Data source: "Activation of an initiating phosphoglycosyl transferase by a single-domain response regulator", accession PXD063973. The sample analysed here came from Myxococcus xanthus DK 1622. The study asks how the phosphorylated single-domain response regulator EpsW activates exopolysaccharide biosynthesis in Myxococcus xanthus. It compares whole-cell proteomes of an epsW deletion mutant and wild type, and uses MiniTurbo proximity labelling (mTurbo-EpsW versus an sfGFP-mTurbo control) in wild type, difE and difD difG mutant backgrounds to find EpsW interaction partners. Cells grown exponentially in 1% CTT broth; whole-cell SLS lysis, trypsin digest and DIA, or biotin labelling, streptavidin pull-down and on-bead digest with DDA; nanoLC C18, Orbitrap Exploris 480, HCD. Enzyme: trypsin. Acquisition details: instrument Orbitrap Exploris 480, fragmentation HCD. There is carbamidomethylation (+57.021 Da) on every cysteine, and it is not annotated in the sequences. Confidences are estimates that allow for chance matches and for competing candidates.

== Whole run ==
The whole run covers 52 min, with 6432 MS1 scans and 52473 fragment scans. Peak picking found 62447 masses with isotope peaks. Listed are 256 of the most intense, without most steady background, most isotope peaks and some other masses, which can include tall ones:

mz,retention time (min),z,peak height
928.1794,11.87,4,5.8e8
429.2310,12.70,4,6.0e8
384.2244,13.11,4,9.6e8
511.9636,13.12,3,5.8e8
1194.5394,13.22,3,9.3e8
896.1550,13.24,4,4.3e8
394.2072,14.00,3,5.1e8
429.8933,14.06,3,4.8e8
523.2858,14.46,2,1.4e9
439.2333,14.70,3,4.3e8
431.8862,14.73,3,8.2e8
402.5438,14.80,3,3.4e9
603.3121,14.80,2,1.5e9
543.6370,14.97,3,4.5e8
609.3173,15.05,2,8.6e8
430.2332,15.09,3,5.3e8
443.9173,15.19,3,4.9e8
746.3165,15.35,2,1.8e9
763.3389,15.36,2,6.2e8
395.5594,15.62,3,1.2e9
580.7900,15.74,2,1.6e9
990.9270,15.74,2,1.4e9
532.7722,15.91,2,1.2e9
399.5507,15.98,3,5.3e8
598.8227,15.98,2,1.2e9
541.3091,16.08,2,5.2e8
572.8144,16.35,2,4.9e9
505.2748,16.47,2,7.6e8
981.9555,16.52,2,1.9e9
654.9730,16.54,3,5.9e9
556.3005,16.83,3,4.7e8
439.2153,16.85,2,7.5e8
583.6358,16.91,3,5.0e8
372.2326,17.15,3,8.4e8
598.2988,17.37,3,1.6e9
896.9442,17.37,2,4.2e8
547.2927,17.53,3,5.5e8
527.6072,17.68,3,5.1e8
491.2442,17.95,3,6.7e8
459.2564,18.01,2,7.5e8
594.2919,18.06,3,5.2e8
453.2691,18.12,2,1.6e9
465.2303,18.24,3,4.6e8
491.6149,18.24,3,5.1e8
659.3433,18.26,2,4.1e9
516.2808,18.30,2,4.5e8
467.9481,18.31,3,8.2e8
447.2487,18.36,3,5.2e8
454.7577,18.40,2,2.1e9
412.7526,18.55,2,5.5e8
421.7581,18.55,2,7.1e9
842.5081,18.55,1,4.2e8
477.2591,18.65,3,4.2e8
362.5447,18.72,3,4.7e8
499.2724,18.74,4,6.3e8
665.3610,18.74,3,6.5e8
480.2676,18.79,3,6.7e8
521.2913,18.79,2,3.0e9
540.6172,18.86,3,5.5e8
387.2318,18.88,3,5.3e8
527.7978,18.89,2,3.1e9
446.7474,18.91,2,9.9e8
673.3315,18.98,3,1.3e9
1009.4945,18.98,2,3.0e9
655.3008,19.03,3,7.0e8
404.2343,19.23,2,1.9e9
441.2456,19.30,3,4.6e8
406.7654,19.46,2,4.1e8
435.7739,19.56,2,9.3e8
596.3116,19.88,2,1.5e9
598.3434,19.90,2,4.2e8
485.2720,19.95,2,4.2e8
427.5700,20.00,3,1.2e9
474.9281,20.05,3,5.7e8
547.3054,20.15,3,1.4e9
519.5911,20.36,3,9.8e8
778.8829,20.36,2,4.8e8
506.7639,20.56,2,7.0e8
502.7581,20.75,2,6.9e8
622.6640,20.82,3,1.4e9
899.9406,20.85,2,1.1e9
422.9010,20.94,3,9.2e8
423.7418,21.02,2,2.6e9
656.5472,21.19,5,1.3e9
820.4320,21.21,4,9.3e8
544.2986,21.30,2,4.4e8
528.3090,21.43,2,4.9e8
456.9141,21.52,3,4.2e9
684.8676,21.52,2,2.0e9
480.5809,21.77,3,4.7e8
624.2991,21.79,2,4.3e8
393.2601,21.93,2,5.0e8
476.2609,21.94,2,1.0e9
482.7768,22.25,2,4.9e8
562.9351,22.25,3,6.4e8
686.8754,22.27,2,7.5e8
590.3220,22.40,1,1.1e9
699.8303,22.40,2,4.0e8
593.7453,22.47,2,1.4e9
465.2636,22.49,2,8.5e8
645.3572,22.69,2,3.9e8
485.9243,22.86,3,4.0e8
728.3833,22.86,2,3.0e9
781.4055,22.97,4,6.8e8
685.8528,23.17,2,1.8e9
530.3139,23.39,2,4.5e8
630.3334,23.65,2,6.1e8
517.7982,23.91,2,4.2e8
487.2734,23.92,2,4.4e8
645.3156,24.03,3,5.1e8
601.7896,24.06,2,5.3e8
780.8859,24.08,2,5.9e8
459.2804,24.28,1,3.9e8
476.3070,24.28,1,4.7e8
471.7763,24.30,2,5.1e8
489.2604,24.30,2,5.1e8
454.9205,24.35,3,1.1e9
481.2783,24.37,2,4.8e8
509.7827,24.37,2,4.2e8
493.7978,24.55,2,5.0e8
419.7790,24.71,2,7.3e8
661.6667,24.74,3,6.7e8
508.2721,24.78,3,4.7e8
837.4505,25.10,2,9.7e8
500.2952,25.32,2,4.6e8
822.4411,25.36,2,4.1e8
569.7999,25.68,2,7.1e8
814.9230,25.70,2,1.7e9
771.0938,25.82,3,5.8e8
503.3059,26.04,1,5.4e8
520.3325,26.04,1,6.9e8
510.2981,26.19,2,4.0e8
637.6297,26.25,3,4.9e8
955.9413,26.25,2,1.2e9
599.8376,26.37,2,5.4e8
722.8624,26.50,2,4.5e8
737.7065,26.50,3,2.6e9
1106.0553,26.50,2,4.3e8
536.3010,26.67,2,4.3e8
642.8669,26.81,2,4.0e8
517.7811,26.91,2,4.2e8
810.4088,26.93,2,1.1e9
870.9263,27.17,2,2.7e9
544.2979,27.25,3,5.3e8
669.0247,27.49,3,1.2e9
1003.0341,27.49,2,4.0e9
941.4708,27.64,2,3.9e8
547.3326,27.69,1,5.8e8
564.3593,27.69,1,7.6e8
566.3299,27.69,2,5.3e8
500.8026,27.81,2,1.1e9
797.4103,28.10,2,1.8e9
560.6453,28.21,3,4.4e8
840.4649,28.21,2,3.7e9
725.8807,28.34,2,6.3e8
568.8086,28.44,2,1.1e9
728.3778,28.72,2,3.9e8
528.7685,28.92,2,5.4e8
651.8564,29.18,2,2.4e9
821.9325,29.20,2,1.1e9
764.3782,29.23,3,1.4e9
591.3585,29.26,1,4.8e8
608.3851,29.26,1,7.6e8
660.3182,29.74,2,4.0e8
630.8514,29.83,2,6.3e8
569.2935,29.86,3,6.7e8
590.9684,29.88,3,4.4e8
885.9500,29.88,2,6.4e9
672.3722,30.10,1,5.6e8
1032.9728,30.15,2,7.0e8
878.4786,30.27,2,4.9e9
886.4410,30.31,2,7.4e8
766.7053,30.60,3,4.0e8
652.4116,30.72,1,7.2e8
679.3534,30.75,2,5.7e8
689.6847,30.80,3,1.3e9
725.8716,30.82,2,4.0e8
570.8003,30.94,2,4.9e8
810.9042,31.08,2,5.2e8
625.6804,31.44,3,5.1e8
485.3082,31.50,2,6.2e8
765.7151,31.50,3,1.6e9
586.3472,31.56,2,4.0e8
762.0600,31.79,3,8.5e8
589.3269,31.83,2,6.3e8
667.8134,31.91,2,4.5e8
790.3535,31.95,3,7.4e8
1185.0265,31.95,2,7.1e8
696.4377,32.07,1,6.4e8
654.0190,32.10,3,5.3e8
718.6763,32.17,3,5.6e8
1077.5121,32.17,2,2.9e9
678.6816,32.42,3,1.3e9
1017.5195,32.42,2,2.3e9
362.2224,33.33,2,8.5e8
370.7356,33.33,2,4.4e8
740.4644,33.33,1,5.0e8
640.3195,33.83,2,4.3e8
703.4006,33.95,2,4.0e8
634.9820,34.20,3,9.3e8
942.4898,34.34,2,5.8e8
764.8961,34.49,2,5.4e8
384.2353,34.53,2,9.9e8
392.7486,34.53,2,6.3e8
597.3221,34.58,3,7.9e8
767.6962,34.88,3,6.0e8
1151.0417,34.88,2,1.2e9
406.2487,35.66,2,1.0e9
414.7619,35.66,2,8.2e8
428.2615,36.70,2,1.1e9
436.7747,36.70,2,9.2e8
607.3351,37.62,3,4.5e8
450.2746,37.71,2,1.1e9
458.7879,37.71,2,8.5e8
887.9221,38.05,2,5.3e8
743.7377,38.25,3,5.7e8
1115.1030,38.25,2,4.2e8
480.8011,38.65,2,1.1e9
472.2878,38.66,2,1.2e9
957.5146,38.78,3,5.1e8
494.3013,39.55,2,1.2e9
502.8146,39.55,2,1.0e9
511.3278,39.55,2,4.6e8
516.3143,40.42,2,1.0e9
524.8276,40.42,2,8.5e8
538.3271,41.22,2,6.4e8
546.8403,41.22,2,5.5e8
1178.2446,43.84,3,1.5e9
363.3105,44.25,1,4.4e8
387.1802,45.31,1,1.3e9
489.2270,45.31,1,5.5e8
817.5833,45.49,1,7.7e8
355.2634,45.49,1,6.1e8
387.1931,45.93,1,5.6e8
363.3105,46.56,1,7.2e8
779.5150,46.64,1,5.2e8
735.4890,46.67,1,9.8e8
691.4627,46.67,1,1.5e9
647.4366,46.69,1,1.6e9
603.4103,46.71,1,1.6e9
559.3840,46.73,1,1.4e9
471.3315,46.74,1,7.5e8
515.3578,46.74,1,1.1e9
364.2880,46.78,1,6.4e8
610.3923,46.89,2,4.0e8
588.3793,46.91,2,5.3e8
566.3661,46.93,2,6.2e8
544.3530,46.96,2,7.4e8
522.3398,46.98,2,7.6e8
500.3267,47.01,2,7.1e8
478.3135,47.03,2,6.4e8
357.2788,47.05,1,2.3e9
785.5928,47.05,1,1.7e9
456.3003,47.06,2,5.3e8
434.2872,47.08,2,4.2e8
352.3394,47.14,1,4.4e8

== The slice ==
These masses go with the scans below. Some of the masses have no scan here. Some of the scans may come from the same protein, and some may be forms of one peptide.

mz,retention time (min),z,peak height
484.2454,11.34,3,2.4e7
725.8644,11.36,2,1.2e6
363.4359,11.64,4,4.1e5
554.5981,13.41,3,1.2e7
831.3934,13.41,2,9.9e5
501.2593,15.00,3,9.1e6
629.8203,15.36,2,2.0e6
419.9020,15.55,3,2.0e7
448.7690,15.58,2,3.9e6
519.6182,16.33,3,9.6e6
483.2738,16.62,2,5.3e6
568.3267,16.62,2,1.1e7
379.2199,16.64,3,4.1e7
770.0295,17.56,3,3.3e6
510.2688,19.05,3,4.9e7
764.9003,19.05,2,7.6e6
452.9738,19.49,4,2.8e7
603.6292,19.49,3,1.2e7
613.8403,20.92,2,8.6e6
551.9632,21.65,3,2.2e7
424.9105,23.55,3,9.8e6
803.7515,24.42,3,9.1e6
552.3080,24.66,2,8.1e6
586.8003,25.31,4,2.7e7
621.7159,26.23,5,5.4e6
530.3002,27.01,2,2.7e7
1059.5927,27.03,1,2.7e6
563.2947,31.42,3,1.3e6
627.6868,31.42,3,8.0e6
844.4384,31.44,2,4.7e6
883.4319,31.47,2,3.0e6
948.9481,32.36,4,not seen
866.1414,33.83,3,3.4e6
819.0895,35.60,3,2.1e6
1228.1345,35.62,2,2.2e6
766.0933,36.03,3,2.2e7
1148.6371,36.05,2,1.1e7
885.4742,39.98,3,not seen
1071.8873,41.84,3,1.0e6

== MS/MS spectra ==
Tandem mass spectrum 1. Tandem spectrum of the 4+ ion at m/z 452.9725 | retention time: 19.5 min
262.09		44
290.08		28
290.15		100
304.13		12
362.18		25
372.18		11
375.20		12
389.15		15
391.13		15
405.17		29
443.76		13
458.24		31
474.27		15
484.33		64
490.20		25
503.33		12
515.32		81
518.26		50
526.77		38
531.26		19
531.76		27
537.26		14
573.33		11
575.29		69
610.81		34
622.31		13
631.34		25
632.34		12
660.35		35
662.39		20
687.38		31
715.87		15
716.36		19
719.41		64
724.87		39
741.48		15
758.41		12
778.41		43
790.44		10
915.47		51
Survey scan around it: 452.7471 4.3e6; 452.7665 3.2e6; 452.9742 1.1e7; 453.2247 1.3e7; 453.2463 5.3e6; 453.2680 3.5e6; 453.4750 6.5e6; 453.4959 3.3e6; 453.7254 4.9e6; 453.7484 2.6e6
Peptide matches:
- VTCEVAPHHFILDDR [99%]
Peak annotations:
290.15 → y2+
405.17 → y3+
518.26 → y4+
631.34 → y5+
778.41 → y6+
915.47 → y7+
458.24 → y7++
526.77 → y8++
575.29 → y9++
610.81 → y10++
660.35 → y11++
724.87 → y12++
490.20 → b4+
715.87 → y12-H2O++
262.09 → TC internal
290.08 → CE internal
372.18 → PHH internal
389.15 → CEV internal
391.13 → TCE internal
Probable second peptide in the scan: GGAGFPTGLK (2+), giving y5+ 515.32, y6+ 662.39, y7+ 719.41, y8+ 790.44

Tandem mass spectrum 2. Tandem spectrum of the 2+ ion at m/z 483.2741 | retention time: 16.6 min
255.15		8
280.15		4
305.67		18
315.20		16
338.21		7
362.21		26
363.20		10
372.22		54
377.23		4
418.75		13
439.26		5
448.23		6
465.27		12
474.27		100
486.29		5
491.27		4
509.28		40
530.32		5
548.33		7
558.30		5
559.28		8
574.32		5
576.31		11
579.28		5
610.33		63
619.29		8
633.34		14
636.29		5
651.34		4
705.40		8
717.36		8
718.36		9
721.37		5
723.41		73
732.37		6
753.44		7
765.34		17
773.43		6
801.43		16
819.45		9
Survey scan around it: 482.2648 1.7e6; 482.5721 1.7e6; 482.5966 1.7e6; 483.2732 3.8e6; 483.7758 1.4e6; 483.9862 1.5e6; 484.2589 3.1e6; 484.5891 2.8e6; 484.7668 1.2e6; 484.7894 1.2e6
Peptide matches:
- ELLTHGPAK [99%]
Peak annotations:
315.20 → y3+
372.22 → y4+
509.28 → y5+
255.15 → y5++
610.33 → y6+
305.67 → y6++
723.41 → y7+
362.21 → y7++
418.75 → y8++
651.34 → b6+
705.40 → y7-H2O+
338.21 → b3-H2O+
439.26 → b4-H2O+
576.31 → b5-H2O+
633.34 → b6-H2O+
801.43 → b8-H2O+
474.27 → parent-H2O++

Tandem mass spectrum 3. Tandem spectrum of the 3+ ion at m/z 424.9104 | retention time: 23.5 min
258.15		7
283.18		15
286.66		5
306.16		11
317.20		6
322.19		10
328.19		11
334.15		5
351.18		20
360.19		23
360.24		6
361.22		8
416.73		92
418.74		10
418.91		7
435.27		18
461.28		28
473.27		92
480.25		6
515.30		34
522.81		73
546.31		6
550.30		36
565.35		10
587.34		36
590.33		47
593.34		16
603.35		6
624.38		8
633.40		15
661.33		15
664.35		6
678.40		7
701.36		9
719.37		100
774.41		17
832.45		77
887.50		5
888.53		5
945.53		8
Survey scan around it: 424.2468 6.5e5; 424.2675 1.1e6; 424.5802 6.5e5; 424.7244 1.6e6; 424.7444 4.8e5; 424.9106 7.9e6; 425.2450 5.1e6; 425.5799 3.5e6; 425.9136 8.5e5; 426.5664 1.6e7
Peptide matches:
- DLVLLEETKGR [99%]
Peak annotations:
360.24 → y3+
461.28 → y4+
590.33 → y5+
719.37 → y6+
360.19 → y6++
832.45 → y7+
416.73 → y7++
473.27 → y8++
522.81 → y9++
328.19 → b3+
286.66 → y5-H2O++
701.36 → y6-H2O+
351.18 → y6-H2O++
418.91 → parent-H2O+++

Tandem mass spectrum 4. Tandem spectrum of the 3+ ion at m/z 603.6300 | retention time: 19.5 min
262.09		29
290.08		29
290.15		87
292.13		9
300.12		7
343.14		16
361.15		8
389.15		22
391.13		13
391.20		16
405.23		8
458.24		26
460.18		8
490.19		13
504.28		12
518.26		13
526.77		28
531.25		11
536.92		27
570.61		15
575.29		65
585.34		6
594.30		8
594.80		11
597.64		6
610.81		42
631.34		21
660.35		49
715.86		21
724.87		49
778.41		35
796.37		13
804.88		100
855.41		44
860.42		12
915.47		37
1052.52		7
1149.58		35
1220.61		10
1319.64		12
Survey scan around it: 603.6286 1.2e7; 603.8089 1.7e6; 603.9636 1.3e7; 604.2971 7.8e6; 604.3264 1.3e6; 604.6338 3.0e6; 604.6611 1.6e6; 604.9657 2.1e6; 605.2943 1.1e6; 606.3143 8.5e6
The same neutral mass as scan 1, at another charge and at about the same time. Shared peaks include scan 1's y6+, y7+, y7++, y8++, y9++, y10++, y11++ and y12++.
Peptide matches:
- VTCEVAPHHFILDDR [99%]
Peak annotations:
290.15 → y2+
518.26 → y4+
631.34 → y5+
778.41 → y6+
915.47 → y7+
458.24 → y7++
1052.52 → y8+
526.77 → y8++
1149.58 → y9+
575.29 → y9++
1220.61 → y10+
610.81 → y10++
660.35 → y11++
724.87 → y12++
804.88 → y13++
536.92 → y13+++
855.41 → y14++
570.61 → y14+++
361.15 → b3+
490.19 → b4+
715.86 → y12-H2O++
796.37 → y13-NH3++
343.14 → b3-H2O+
262.09 → TC internal
290.08 → CE internal
389.15 → CEV internal
405.23 → VAPH internal
460.18 → CEVA internal

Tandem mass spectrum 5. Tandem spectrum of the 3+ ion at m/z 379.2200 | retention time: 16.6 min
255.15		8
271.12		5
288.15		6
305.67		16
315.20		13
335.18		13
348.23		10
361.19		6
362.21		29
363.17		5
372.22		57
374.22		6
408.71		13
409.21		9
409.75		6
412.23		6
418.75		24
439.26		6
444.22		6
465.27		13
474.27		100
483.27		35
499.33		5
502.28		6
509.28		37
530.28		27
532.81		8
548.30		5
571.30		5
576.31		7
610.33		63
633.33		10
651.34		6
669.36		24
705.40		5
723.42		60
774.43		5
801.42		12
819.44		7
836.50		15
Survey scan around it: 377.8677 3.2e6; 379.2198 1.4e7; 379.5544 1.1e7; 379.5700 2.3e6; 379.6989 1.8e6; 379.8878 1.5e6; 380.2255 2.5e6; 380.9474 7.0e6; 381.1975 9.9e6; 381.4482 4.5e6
Compared with scan 2, the neutral mass is about 170.10 Da heavier. The two peak together, so the shorter may have broken off the longer in the ion source. Recurring here: scan 2's y4+, y5+, y5++, y6+, y6++, y7+, y7++ and y8++.
Peptide matches:
- AVELLTHGPAK [99%]
Peak annotations:
315.20 → y3+
372.22 → y4+
509.28 → y5+
255.15 → y5++
610.33 → y6+
305.67 → y6++
723.42 → y7+
362.21 → y7++
836.50 → y8+
418.75 → y8++
483.27 → y9++
532.81 → y10++
705.40 → y7-H2O+
409.75 → y8-H2O++
474.27 → y9-H2O++

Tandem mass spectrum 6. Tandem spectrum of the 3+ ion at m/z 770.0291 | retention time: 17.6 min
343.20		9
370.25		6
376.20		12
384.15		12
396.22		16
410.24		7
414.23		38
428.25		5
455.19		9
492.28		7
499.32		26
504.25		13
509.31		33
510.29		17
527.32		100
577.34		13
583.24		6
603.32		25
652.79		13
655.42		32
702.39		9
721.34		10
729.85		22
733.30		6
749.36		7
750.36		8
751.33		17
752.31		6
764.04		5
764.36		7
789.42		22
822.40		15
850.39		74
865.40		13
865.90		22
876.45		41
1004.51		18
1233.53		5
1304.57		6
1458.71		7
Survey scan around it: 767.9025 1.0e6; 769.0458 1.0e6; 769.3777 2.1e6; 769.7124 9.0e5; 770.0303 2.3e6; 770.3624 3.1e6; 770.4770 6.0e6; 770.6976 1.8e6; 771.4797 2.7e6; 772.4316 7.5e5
Peptide matches:
- CRFEASVPDGNAQSSVVQSGGR [90%]
Peak annotations:
376.20 → y4+
504.25 → y5+
603.32 → y6+
702.39 → y7+
789.42 → y8+
876.45 → y9+
1004.51 → y10+
1458.71 → y15+
729.85 → y15++
751.33 → b6+
850.39 → b7+
1233.53 → b11+
1304.57 → b12+
652.79 → b12++
721.34 → y15-NH3++
733.30 → b6-H2O+
822.40 → a7+
764.36 → parent-NH3+++
384.15 → PDGN internal
414.23 → SVVQ internal
455.19 → PDGNA internal
583.24 → PDGNAQ internal

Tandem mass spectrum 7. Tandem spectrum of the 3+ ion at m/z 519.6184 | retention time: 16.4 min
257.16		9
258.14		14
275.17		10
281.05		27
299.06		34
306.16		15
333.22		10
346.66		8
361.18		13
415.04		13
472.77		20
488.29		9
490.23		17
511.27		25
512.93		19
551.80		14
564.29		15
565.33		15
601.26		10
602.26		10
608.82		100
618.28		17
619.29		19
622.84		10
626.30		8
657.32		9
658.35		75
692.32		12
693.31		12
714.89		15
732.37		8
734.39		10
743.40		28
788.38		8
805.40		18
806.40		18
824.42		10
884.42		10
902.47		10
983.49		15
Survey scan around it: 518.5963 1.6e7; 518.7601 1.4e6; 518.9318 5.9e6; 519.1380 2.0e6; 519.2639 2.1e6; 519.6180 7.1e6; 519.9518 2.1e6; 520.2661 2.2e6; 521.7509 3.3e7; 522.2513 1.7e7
Peptide matches:
- AGLVNANRGEIEVSK [90%]
Peak annotations:
333.22 → y3+
551.80 → y10++
608.82 → y11++
658.35 → y12++
714.89 → y13++
743.40 → y14++
734.39 → y14-H2O++

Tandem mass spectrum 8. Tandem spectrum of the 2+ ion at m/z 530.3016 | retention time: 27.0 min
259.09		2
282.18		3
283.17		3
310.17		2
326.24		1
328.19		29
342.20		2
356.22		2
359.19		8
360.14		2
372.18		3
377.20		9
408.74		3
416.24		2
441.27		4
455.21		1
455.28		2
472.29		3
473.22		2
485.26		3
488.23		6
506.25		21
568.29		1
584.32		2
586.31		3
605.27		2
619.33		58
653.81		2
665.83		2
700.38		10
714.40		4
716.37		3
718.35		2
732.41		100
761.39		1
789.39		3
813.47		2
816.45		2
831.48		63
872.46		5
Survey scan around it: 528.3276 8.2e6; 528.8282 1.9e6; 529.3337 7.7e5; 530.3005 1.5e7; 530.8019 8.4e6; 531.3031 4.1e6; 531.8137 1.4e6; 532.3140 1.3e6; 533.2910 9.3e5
Compared with scan 3, the neutral mass is about 213.12 Da lighter. Shared peaks include scan 3's b3+. Shifted by that mass, divided by the ion's charge: that scan's y5+ to 377.20 (y3+ here), y6+ to 506.25 (y4+ here), y7+ to 619.33 (y5+ here), y9++ to 416.24 (y7++ here).
Peptide matches:
- DLVLLEETK [99%]
Peak annotations:
377.20 → y3+
506.25 → y4+
619.33 → y5+
732.41 → y6+
831.48 → y7+
416.24 → y7++
328.19 → b3+
441.27 → b4+
359.19 → y3-H2O+
488.23 → y4-H2O+
714.40 → y6-H2O+
813.47 → y7-H2O+
259.09 → EE internal
326.24 → LVL internal
356.22 → LLE internal
360.14 → EET internal
372.18 → LEE internal
473.22 → LEET internal
485.26 → LLEE internal

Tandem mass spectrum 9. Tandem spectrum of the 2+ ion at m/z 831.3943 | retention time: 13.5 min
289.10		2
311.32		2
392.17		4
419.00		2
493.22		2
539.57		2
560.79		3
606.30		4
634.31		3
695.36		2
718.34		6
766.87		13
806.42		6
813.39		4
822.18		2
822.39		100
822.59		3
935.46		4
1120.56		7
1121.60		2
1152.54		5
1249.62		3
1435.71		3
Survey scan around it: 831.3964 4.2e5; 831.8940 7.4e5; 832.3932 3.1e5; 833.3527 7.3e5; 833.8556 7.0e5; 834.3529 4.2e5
Peptide matches:
- EPGEEGKETVLTGCR [99%]
Peak annotations:
392.17 → y3+
493.22 → y4+
606.30 → y5+
806.42 → y7+
935.46 → y8+
560.79 → y10++
1249.62 → y11+
718.34 → y13++
766.87 → y14++
1152.54 → b11-NH3+
822.39 → parent-H2O++

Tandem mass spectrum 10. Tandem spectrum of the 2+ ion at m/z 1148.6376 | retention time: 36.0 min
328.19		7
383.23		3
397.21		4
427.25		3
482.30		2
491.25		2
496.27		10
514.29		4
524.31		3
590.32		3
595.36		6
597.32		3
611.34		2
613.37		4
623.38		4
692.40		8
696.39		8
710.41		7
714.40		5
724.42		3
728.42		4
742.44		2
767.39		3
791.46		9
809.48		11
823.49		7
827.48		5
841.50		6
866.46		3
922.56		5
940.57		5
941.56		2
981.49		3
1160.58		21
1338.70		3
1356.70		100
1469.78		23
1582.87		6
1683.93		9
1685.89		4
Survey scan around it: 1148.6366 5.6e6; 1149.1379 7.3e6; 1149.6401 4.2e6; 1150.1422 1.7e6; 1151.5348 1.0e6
Peptide matches:
- VVEVSVTLLPVPSSAEVVDATGK [90%]
Peak annotations:
491.25 → y5+
590.32 → y6+
1160.58 → y12+
1356.70 → y14+
1469.78 → y15+
1582.87 → y16+
1683.93 → y17+
328.19 → b3+
514.29 → b5+
714.40 → b7+
827.48 → b8+
940.57 → b9+
1338.70 → y14-H2O+
496.27 → b5-H2O+
696.39 → b7-H2O+
809.48 → b8-H2O+
922.56 → b9-H2O+

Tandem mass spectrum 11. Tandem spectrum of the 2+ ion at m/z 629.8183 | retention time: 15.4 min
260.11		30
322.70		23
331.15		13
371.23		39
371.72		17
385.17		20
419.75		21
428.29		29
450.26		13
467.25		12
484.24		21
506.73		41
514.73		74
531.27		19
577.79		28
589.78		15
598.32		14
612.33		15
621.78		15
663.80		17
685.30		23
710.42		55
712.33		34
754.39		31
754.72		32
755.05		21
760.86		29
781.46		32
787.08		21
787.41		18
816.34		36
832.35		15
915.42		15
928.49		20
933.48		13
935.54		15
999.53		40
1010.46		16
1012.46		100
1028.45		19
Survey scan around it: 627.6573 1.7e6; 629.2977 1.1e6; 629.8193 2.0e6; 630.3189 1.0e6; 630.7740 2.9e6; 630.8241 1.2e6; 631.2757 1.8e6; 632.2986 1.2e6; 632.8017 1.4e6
Peptide matches:
- VCAM[Oxidation]APNAPLAK [90%]
Peak annotations:
428.29 → y4+
710.42 → y7+
781.46 → y8+
928.49 → y9+
999.53 → y10+
260.11 → b2+
331.15 → b3+

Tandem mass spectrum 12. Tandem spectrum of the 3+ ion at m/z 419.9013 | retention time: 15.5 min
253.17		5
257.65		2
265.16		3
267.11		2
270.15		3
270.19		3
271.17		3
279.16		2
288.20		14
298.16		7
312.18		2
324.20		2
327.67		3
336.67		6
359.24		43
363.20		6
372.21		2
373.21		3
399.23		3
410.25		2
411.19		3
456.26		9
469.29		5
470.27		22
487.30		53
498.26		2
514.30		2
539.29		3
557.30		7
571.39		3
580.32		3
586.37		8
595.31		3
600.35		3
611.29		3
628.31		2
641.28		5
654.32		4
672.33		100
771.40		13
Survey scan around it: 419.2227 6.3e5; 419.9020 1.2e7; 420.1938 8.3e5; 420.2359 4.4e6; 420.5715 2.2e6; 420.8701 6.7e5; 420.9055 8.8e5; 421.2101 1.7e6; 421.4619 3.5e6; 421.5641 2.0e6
Peptide matches:
- LRADTDVQALR [99%]
Peak annotations:
288.20 → y2+
359.24 → y3+
487.30 → y4+
586.37 → y5+
270.19 → b2+
456.26 → b4+
557.30 → b5+
279.16 → b5++
672.33 → b6+
336.67 → b6++
771.40 → b7+
271.17 → y2-NH3+
469.29 → y4-H2O+
470.27 → y4-NH3+
253.17 → b2-NH3+
324.20 → b3-NH3+
539.29 → b5-H2O+
270.15 → b5-H2O++
654.32 → b6-H2O+
327.67 → b6-H2O++

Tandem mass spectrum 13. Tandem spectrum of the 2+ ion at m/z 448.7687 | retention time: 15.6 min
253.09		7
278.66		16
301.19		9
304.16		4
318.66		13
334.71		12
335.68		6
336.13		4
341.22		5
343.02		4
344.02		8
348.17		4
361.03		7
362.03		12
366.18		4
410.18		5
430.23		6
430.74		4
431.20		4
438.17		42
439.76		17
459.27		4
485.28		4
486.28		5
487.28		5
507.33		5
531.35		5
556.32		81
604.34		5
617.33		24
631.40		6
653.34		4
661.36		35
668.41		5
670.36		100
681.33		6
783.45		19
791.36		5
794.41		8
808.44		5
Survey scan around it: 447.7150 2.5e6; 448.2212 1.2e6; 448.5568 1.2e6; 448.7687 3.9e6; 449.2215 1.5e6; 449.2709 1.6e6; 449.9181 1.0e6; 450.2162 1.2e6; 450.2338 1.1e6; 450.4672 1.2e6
Peptide matches:
- ILNPNAVR [99%]
Peak annotations:
459.27 → y4+
556.32 → y5+
278.66 → y5++
670.36 → y6+
335.68 → y6++
783.45 → y7+
341.22 → b3+
653.34 → y6-NH3+
439.76 → parent-H2O++

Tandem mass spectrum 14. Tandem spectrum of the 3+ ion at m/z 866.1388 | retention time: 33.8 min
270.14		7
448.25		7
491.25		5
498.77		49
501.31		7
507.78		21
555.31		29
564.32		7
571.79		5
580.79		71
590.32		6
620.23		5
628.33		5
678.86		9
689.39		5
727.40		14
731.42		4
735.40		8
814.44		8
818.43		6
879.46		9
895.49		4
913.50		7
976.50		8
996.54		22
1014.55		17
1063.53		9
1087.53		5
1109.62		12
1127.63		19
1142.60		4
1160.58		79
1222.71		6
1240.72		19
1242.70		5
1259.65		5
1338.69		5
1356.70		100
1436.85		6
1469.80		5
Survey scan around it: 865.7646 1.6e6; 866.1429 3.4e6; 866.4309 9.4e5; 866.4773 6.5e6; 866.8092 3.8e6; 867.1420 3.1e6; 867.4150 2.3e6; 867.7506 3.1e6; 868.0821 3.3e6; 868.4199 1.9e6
Relative to scan 10, the neutral mass is about 300.13 Da heavier. Shared peaks include scan 10's y5+, y6+, y12+, y14+ and y15+. Moved by the same mass: that scan's b3+ to 628.33 (b6+ here), b5+ to 814.44 (b8+ here), b7+ to 1014.55 (b10+ here), b8+ to 1127.63 (b11+ here), b9+ to 1240.72 (b12+ here).
Peptide matches:
- DGKVVEVSVTLLPVPSSAEVVDATGK [99%]
Peak annotations:
491.25 → y5+
590.32 → y6+
689.39 → y7+
818.43 → y8+
976.50 → y10+
1063.53 → y11+
1160.58 → y12+
580.79 → y12++
1259.65 → y13+
1356.70 → y14+
678.86 → y14++
1469.80 → y15+
735.40 → y15++
628.33 → b6+
727.40 → b7+
814.44 → b8+
913.50 → b9+
1014.55 → b10+
507.78 → b10++
1127.63 → b11+
564.32 → b11++
1240.72 → b12+
1436.85 → b14+
571.79 → y12-H2O++
1338.69 → y14-H2O+
895.49 → b9-H2O+
448.25 → b9-H2O++
996.54 → b10-H2O+
498.77 → b10-H2O++
1109.62 → b11-H2O+
555.31 → b11-H2O++
1222.71 → b12-H2O+

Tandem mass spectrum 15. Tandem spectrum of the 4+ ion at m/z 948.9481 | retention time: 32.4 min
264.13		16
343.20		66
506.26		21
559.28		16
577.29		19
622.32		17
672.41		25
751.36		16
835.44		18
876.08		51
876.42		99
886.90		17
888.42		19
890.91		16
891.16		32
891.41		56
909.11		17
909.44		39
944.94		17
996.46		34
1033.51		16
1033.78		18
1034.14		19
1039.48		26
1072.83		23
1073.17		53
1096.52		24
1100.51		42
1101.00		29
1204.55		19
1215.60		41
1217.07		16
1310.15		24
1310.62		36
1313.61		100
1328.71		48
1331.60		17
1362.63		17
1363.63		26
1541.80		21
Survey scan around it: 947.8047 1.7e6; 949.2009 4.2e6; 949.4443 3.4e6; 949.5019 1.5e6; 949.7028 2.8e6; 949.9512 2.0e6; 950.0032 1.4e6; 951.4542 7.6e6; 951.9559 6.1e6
Peptide matches:
- TLQYATQFDVPVMVHEEDLTLSAGGAMHEGTTSTR [90%]
Peak annotations:
622.32 → y6+
751.36 → y7+
888.42 → y8+
1204.55 → y12+
1362.63 → y14+
1100.51 → y21++
1313.61 → y25++
876.08 → y25+++
909.11 → y26+++
996.46 → y28+++
1072.83 → y30+++
1096.52 → y31+++
343.20 → b3+
506.26 → b4+
577.29 → b5+
559.28 → b5-H2O+
876.42 → y25+++ iso1
909.44 → y26+++ iso1
1073.17 → y30+++ iso1
1363.63 → y14+ iso1

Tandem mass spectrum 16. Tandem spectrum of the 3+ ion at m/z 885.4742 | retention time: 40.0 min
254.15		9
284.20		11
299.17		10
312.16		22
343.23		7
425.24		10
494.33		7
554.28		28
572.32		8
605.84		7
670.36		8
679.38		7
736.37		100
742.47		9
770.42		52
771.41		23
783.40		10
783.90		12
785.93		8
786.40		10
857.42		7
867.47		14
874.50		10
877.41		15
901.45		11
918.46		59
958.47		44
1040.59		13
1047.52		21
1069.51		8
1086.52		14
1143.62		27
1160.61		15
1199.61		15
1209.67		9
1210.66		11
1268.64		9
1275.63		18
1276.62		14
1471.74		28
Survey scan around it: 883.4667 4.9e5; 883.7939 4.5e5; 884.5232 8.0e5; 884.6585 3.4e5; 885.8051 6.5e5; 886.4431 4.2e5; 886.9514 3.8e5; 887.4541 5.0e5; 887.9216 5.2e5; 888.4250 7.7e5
Peptide matches:
- VAIVGAAMTAPVGAFVLQGMPSAGDPVK [90%]
Peak annotations:
343.23 → y3+
901.45 → y9+
958.47 → y10+
1086.52 → y11+
1199.61 → y12+
284.20 → b3+
1209.67 → b14+
1069.51 → y11-NH3+
867.47 → b10-H2O+

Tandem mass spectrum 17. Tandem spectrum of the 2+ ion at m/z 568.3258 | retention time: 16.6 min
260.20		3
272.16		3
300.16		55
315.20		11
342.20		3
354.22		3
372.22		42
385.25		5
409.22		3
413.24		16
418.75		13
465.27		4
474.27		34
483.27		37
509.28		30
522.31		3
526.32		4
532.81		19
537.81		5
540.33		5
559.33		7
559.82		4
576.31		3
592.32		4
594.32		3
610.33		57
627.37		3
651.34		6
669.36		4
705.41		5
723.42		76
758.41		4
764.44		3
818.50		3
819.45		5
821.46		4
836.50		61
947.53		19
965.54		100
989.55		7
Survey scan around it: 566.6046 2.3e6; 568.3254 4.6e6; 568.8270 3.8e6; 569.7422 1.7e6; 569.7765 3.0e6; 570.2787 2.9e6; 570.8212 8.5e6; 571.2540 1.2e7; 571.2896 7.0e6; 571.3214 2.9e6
The same neutral mass as scan 5, in a different charge state and at about the same time. The peaks in common include scan 5's y4+, y5+, y6+, y7+, y8+, y8++, y9++ and y10++.
Peptide matches:
- AVELLTHGPAK [99%]
Peak annotations:
315.20 → y3+
372.22 → y4+
509.28 → y5+
610.33 → y6+
723.42 → y7+
836.50 → y8+
418.75 → y8++
965.54 → y9+
483.27 → y9++
532.81 → y10++
300.16 → b3+
413.24 → b4+
526.32 → b5+
627.37 → b6+
764.44 → b7+
821.46 → b8+
989.55 → b10+
354.22 → y4-H2O+
592.32 → y6-H2O+
705.41 → y7-H2O+
947.53 → y9-H2O+
474.27 → y9-H2O++
272.16 → a3+
385.25 → a4+
342.20 → VEL internal
409.22 → LTHG internal

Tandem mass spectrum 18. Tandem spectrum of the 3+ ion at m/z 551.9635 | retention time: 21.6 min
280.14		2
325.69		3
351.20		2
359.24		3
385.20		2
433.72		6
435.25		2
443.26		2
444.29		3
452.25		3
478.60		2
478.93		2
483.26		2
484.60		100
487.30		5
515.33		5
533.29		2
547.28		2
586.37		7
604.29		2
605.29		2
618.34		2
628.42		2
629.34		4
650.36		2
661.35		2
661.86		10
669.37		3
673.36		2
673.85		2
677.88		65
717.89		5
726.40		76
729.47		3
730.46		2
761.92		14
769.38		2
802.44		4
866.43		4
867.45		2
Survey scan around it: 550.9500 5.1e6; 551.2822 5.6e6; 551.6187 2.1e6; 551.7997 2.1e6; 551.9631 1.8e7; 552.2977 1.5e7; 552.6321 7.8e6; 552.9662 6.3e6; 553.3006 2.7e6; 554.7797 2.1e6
Relative to scan 12, the neutral mass is about 396.19 Da heavier. Recurring here: that scan's y3+, y4+ and y5+.
Peptide matches:
- MAPPLRADTDVQALR [99%]
Peak annotations:
359.24 → y3+
487.30 → y4+
586.37 → y5+
351.20 → y6++
802.44 → y7+
629.34 → y11++
677.88 → y12++
452.25 → y12+++
726.40 → y13++
484.60 → y13+++
761.92 → y14++
669.37 → y12-NH3++
717.89 → y13-NH3++
650.36 → PPLRAD internal

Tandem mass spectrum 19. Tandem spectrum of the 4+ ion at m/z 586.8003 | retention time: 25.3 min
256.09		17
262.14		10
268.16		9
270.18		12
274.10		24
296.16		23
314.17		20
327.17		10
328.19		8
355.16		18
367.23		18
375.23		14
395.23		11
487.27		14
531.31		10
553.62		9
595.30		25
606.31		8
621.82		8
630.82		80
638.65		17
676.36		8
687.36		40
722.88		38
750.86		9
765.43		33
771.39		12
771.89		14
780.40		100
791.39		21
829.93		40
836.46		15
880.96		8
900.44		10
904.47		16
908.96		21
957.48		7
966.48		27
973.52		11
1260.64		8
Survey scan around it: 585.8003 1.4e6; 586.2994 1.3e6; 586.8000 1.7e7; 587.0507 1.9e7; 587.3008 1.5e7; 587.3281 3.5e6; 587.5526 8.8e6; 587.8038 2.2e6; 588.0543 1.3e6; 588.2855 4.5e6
Peptide matches:
- EALVDGTVDAIATDHAPHGVLDK [99%]
Peak annotations:
262.14 → y2+
375.23 → y3+
531.31 → y5+
765.43 → y7+
836.46 → y8+
973.52 → y9+
487.27 → y9++
595.30 → y11++
1260.64 → y12+
630.82 → y12++
687.36 → y13++
722.88 → y14++
780.40 → y15++
829.93 → y16++
553.62 → y16+++
908.96 → y18++
606.31 → y18+++
966.48 → y19++
314.17 → b3+
621.82 → y12-H2O++
771.39 → y15-H2O++
957.48 → y19-H2O++
296.16 → b3-H2O+
395.23 → b4-H2O+
256.09 → DGT-H2O internal
274.10 → DGT internal
328.19 → LVD internal
771.89 → y15-H2O++ iso1
Probable second peptide in the scan: GVLLDTAELSR (2+), giving b3+ 270.18, y6+ 676.36, y7+ 791.39, y8+ 904.47

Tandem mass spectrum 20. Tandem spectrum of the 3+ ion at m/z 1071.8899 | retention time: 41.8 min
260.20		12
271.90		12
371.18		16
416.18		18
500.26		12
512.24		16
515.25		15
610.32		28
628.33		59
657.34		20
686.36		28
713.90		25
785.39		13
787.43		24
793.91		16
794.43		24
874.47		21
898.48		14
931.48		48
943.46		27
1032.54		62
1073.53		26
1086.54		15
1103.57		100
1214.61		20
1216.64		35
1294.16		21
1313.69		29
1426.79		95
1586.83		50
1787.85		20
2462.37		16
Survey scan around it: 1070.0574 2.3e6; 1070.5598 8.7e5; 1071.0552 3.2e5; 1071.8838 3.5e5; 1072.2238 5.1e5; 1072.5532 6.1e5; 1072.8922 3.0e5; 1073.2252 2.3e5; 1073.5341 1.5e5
Peptide matches:
- VQGTEIPSMSALVSQVCPLLATGSGNVQELK [90%]
Peak annotations:
260.20 → y2+
787.43 → y7+
874.47 → y8+
931.48 → y9+
1032.54 → y10+
1103.57 → y11+
1216.64 → y12+
1426.79 → y14+
713.90 → y14++
1586.83 → y15+
793.91 → y15++
515.25 → b5+
628.33 → b6+
943.46 → b9+
1214.61 → b12+
1313.69 → b13+
1787.85 → b17+
500.26 → y4-NH3+
1086.54 → y11-NH3+
785.39 → y15-NH3++
898.48 → y17-H2O++
610.32 → b6-H2O+
371.18 → CPL internal
416.18 → QGTE internal

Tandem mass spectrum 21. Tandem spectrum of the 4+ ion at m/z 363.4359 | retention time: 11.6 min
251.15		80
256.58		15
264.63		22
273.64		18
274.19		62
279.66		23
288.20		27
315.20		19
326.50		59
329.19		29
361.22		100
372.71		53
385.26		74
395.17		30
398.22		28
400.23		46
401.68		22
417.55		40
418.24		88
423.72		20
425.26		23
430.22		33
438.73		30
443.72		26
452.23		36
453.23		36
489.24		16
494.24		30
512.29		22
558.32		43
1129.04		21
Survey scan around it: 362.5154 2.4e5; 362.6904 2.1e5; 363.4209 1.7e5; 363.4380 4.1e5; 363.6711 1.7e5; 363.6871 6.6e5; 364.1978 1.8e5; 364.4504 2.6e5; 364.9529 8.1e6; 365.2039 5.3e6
Peptide matches:
- LHVAHVSCEGSVR [99%]
Peak annotations:
274.19 → y2+
361.22 → y3+
418.24 → y4+
251.15 → b2+
558.32 → b5+
279.66 → b5++
329.19 → b6++
372.71 → b7++
400.23 → y4-H2O+
443.72 → b8-H2O++

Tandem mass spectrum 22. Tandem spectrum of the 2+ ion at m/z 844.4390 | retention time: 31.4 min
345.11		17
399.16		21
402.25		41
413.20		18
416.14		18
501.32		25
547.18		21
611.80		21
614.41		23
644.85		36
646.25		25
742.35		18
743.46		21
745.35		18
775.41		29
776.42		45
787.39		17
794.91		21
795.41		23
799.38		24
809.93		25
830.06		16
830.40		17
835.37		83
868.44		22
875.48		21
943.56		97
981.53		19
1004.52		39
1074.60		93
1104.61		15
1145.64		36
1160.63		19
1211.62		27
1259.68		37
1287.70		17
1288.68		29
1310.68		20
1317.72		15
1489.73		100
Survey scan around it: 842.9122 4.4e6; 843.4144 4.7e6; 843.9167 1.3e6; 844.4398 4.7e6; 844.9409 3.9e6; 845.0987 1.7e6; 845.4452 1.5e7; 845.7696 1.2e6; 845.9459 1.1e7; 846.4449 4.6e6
Peptide matches:
- VVN[Deamidated]DNAMVTELVLNR [90%]
Peak annotations:
402.25 → y3+
501.32 → y4+
614.41 → y5+
743.46 → y6+
943.56 → y8+
1074.60 → y9+
1145.64 → y10+
1259.68 → y11+
1489.73 → y13+
794.91 → y14++
345.11 → N[Deamidated]DN internal
795.41 → y14++ iso1

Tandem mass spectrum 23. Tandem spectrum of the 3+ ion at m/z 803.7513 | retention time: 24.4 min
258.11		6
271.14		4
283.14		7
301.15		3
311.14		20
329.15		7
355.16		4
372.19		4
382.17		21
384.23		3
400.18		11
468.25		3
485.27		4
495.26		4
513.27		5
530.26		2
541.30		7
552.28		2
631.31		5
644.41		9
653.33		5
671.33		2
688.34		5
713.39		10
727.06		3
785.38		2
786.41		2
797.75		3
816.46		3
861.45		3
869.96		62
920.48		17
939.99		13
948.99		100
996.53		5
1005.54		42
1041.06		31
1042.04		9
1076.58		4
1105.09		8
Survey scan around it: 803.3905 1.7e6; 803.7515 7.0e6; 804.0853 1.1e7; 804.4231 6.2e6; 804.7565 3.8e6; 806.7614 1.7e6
Peptide matches:
- EAGAALGTPTDRPEVQGDGVLSIR [90%]
Peak annotations:
644.41 → y6+
816.46 → y8+
713.39 → y13++
869.96 → y16++
920.48 → y17++
948.99 → y18++
1005.54 → y19++
1041.06 → y20++
1076.58 → y21++
1105.09 → y22++
258.11 → b3+
329.15 → b4+
400.18 → b5+
513.27 → b6+
671.33 → b8+
861.45 → y16-NH3++
939.99 → y18-H2O++
996.53 → y19-H2O++
311.14 → b4-H2O+
382.17 → b5-H2O+
495.26 → b6-H2O+
552.28 → b7-H2O+
653.33 → b8-H2O+
301.15 → a4+
372.19 → a5+
485.27 → a6+
797.75 → parent-H2O+++
271.14 → AGAA internal

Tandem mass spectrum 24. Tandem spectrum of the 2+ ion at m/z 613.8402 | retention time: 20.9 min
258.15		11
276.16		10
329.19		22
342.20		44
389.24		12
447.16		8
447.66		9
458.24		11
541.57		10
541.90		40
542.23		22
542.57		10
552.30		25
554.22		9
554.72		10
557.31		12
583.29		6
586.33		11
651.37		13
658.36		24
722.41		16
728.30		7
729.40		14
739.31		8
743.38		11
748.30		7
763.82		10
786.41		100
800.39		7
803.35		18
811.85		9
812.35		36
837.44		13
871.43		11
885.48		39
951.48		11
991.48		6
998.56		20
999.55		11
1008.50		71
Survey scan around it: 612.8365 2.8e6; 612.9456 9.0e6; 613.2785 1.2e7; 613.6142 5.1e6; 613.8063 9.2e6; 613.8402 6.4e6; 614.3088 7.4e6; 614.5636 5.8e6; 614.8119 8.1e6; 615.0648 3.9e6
Peptide matches:
- VELVGATVEPGR [99%]
Peak annotations:
329.19 → y3+
458.24 → y4+
557.31 → y5+
658.36 → y6+
729.40 → y7+
786.41 → y8+
885.48 → y9+
998.56 → y10+
342.20 → b3+

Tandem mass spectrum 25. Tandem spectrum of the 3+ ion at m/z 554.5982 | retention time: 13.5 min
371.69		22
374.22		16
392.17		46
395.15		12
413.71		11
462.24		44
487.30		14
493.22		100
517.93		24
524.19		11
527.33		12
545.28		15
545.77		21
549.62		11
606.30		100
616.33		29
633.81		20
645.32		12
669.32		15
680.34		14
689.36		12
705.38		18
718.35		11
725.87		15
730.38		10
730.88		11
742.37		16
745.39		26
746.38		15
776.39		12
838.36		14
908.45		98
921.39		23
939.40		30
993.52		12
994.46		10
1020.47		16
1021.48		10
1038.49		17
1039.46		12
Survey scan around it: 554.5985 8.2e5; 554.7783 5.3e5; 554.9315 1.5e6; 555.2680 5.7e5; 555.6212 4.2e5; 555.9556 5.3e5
The same neutral mass as scan 9, in a different charge state and at about the same time. The peaks in common include scan 9's y3+, y4+, y5+ and y13++.
Peptide matches:
- EPGEEGKETVLTGCR [90%]
Peak annotations:
392.17 → y3+
493.22 → y4+
606.30 → y5+
705.38 → y6+
718.35 → y13++
395.15 → b4-H2O+
524.19 → b5-H2O+
838.36 → b8-H2O+
939.40 → b9-H2O+
1039.46 → b10-NH3+

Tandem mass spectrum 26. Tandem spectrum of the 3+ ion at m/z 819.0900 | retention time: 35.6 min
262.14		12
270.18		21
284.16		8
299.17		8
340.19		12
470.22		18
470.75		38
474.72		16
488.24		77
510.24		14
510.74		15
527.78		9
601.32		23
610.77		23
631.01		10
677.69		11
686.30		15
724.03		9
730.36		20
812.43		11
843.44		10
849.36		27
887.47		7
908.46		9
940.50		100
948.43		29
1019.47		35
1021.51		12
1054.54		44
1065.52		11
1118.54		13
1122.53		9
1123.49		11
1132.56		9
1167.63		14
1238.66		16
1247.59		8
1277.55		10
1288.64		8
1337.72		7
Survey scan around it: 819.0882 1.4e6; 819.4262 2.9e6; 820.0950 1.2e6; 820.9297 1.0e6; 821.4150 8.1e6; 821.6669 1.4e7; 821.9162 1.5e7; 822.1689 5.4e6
Peptide matches:
- GLVPVSADSEYVALNPIELPEDK [99%]
Peak annotations:
262.14 → y2+
488.24 → y4+
601.32 → y5+
730.36 → y6+
843.44 → y7+
940.50 → y8+
470.75 → y8++
1054.54 → y9+
527.78 → y9++
1167.63 → y10+
1238.66 → y11+
1337.72 → y12+
270.18 → b3+
1118.54 → b11+
1288.64 → b13+
470.22 → y4-H2O+
284.16 → PVS internal
299.17 → ALN internal
340.19 → PIE internal

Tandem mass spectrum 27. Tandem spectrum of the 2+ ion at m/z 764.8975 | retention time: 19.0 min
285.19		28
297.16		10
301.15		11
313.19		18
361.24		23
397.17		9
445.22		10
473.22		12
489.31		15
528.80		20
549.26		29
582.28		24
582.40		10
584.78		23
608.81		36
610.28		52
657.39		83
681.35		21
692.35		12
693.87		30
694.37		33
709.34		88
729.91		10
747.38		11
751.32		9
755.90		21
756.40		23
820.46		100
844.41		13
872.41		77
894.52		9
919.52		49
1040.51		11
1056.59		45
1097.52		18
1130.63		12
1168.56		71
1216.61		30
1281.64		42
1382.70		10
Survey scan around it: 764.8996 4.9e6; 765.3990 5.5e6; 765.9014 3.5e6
Peptide matches:
- AAGLCHVYPAGAITK [99%]
Peak annotations:
361.24 → y3+
489.31 → y5+
657.39 → y7+
820.46 → y8+
919.52 → y9+
1056.59 → y10+
528.80 → y10++
1216.61 → y11+
608.81 → y11++
693.87 → y13++
313.19 → b4+
473.22 → b5+
610.28 → b6+
709.34 → b7+
872.41 → b8+
1040.51 → b10+
1097.52 → b11+
549.26 → b11++
1168.56 → b12+
584.78 → b12++
1281.64 → b13+
1382.70 → b14+
285.19 → a4+
445.22 → a5+
582.28 → a6+
681.35 → a7+
297.16 → PAGA internal
397.17 → CHV internal
694.37 → y13++ iso1

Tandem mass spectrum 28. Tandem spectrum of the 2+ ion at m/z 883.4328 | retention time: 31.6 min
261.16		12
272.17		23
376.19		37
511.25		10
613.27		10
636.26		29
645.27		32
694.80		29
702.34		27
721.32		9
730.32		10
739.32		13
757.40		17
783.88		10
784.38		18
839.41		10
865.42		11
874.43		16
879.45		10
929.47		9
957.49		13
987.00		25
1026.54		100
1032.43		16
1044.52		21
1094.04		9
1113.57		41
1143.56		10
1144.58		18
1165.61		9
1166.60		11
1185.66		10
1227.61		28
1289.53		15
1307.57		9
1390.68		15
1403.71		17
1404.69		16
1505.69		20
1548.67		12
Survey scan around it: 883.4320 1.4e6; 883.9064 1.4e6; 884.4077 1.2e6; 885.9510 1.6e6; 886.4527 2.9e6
Peptide matches:
- FLDYNSPATGEWLPR [99%]
Peak annotations:
272.17 → y2+
757.40 → y6+
929.47 → y8+
1026.54 → y9+
1113.57 → y10+
1227.61 → y11+
1390.68 → y12+
1505.69 → y13+
261.16 → b2+
376.19 → b3+
636.26 → b5-NH3+
874.43 → parent-H2O++

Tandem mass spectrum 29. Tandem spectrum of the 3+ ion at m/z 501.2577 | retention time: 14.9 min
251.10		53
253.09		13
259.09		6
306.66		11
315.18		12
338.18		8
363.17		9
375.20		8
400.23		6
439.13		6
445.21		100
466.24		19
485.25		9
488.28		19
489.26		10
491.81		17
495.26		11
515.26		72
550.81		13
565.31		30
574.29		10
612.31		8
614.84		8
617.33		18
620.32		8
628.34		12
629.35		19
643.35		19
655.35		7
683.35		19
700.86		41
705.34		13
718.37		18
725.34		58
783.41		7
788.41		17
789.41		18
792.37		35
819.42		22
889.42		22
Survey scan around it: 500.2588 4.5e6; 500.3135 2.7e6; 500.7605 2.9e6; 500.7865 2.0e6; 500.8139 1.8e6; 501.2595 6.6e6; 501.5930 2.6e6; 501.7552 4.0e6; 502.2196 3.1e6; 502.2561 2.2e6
Peptide matches:
- RGSVDPATTELEAR [99%]
Peak annotations:
375.20 → y3+
488.28 → y4+
617.33 → y5+
718.37 → y6+
819.42 → y7+
400.23 → b4+
515.26 → b5+
612.31 → b6+
306.66 → b6++
683.35 → b7+
485.25 → y9-H2O++
655.35 → a7+
495.26 → parent-H2O+++
Probable second peptide in the scan: DYCVQYR (2+), giving y2+ 338.18, b3+ 439.13, y3+ 466.24, y4+ 565.31, y5+ 725.34

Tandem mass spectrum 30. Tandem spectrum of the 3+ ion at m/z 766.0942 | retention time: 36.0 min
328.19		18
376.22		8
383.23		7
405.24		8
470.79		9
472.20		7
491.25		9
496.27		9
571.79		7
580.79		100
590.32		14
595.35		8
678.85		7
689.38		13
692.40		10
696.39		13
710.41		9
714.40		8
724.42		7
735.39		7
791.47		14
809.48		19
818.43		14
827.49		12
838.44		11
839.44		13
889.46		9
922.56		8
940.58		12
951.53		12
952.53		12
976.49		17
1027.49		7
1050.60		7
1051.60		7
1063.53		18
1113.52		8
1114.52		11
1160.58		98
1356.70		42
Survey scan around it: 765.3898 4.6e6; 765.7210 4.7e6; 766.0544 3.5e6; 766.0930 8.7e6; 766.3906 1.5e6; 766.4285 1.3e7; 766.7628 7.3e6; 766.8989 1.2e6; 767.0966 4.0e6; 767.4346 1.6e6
Same neutral mass as scan 10, in a different charge state and at about the same time. Shared peaks include that scan's b3+, b7+, b8+, b9+, y5+, y6+, y12+ and y14+.
Peptide matches:
- VVEVSVTLLPVPSSAEVVDATGK [99%]
Peak annotations:
376.22 → y4+
491.25 → y5+
590.32 → y6+
689.38 → y7+
818.43 → y8+
889.46 → y9+
976.49 → y10+
1063.53 → y11+
1160.58 → y12+
580.79 → y12++
1356.70 → y14+
678.85 → y14++
735.39 → y15++
328.19 → b3+
714.40 → b7+
827.49 → b8+
940.58 → b9+
571.79 → y12-H2O++
496.27 → b5-H2O+
696.39 → b7-H2O+
809.48 → b8-H2O+
922.56 → b9-H2O+
472.20 → PSSAE internal

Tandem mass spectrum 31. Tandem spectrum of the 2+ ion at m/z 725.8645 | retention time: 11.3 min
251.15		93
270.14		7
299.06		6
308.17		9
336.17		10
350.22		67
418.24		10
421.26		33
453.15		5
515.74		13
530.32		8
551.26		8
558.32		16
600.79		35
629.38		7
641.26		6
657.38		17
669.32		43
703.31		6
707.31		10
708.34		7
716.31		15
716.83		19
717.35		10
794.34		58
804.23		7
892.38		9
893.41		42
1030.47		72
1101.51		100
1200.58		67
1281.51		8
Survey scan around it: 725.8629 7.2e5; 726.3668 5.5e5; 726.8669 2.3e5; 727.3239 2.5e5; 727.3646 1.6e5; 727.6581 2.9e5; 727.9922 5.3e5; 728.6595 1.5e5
Same neutral mass as scan 21, at another charge and at about the same time. The peaks in common include scan 21's b2+, b5+ and y4+.
Peptide matches:
- LHVAHVSCEGSVR [99%]
Peak annotations:
418.24 → y4+
707.31 → y6+
794.34 → y7+
893.41 → y8+
1030.47 → y9+
515.74 → y9++
1101.51 → y10+
551.26 → y10++
1200.58 → y11+
600.79 → y11++
669.32 → y12++
251.15 → b2+
350.22 → b3+
421.26 → b4+
558.32 → b5+
657.38 → b6+
530.32 → a5+
629.38 → a6+
717.35 → parent-NH3++
308.17 → HVA internal

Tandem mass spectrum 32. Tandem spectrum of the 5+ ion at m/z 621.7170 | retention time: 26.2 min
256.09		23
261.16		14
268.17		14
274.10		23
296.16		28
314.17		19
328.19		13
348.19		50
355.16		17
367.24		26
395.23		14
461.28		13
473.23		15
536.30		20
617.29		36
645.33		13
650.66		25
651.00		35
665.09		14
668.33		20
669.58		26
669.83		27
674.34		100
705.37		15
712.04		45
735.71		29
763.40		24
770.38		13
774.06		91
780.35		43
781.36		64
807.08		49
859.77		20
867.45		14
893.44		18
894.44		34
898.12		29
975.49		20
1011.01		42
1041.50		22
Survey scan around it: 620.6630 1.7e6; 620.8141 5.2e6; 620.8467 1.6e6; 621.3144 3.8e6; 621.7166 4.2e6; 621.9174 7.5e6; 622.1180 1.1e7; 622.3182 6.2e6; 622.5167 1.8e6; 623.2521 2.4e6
Against scan 19, the neutral mass is about 760.38 Da heavier. Recurring here: scan 19's b3+. Moved by the same mass, divided by the ion's charge: scan 19's y9++ to 867.45 (y15++ here), y11++ to 975.49 (y17++ here), y12++ to 1011.01 (y18++ here), y16+++ to 807.08 (y22+++ here), y18+++ to 859.77 (y24+++ here).
Peptide matches:
- EALVDGTVDAIATDHAPHGVLDKQVEFEK [90%]
Peak annotations:
763.40 → y13++
867.45 → y15++
975.49 → y17++
650.66 → y17+++
1011.01 → y18++
674.34 → y18+++
712.04 → y19+++
735.71 → y20+++
774.06 → y21+++
807.08 → y22+++
859.77 → y24+++
898.12 → y25+++
314.17 → b3+
296.16 → b3-H2O+
395.23 → b4-H2O+
256.09 → DGT-H2O internal
274.10 → DGT internal
328.19 → LVD internal
651.00 → y17+++ iso1

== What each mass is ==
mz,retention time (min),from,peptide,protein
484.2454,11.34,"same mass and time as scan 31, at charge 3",LHVAHVSCEGSVR,pyrC
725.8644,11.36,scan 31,LHVAHVSCEGSVR,pyrC
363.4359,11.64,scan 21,LHVAHVSCEGSVR,pyrC
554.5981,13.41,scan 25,EPGEEGKETVLTGCR,pyrC
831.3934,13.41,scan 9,EPGEEGKETVLTGCR,pyrC
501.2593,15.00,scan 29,RGSVDPATTELEAR,MotA/TolQ/ExbB proton channel family protein (Q1D811)
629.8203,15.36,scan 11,VCAM[Oxidation]APNAPLAK,MotA/TolQ/ExbB proton channel family protein (Q1D811)
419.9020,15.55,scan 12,LRADTDVQALR,pyrC
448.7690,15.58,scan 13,ILNPNAVR,Lipoprotein (Q1D0F2)
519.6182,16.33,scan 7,AGLVNANRGEIEVSK,MotA/TolQ/ExbB proton channel family protein (Q1D811)
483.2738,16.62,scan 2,ELLTHGPAK,pyrC
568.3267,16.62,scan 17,AVELLTHGPAK,pyrC
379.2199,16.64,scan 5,AVELLTHGPAK,pyrC
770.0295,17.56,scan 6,CRFEASVPDGNAQSSVVQSGGR,Lipoprotein (Q1DCE0)
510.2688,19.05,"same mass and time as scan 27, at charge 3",AAGLCHVYPAGAITK,pyrC
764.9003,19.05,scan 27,AAGLCHVYPAGAITK,pyrC
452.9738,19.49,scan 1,VTCEVAPHHFILDDR,pyrC
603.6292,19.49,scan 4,VTCEVAPHHFILDDR,pyrC
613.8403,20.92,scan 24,VELVGATVEPGR,Lipoprotein (Q1D0F2)
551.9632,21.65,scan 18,MAPPLRADTDVQALR,pyrC
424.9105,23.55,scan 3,DLVLLEETKGR,pyrC
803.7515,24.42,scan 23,EAGAALGTPTDRPEVQGDGVLSIR,Lipoprotein (Q1DCE0)
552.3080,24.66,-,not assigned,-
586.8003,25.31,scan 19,EALVDGTVDAIATDHAPHGVLDK,pyrC
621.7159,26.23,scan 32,EALVDGTVDAIATDHAPHGVLDKQVEFEK,pyrC
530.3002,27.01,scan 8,DLVLLEETK,pyrC
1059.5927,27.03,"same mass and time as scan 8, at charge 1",DLVLLEETK,pyrC
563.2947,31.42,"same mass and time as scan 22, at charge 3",VVN[Deamidated]DNAMVTELVLNR,pyrC
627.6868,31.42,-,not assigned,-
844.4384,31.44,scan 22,VVN[Deamidated]DNAMVTELVLNR,pyrC
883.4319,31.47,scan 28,FLDYNSPATGEWLPR,Lipoprotein (Q1DCE0)
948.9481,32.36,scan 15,TLQYATQFDVPVMVHEEDLTLSAGGAMHEGTTSTR,pyrC
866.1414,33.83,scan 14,DGKVVEVSVTLLPVPSSAEVVDATGK,pyrC
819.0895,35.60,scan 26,GLVPVSADSEYVALNPIELPEDK,MXAN_7062
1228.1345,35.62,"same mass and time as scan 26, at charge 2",GLVPVSADSEYVALNPIELPEDK,MXAN_7062
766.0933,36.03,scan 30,VVEVSVTLLPVPSSAEVVDATGK,pyrC
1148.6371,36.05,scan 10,VVEVSVTLLPVPSSAEVVDATGK,pyrC
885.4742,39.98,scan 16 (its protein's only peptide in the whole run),VAIVGAAMTAPVGAFVLQGMPSAGDPVK,SHOCT domain-containing protein (Q1D2B8) (rests on one peptide)
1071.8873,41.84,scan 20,VQGTEIPSMSALVSQVCPLLATGSGNVQELK,Lipoprotein (Q1DCE0)

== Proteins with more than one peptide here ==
- Scans 1, 2, 3, 4, 5, 8, 9, 10, 12, 14, 15, 17, 18, 19, 21, 22, 25, 27, 30, 31 and 32: 16 peptides of Dihydroorotase (pyrC, Q1D6L8). These scans cover residues 29-54, 69-83, 101-115, 118-132, 169-203, 221-244, 256-270, 281-324 and 353-363 of its 437 residues.
- Scans 6, 20, 23 and 28: 4 peptides of Lipoprotein (MXAN_1426, Q1DCE0). These scans cover residues 57-80, 85-106, 109-139 and 205-219 of its 251 residues.
- Scans 7, 11 and 29: 3 peptides of MotA/TolQ/ExbB proton channel family protein (MXAN_3003, Q1D811). These scans cover residues 105-116, 120-134 and 245-258 of its 260 residues.
- Scans 13 and 24: 2 peptides of Lipoprotein (MXAN_5734, Q1D0F2). These scans cover residues 57-68 and 163-170 of its 186 residues.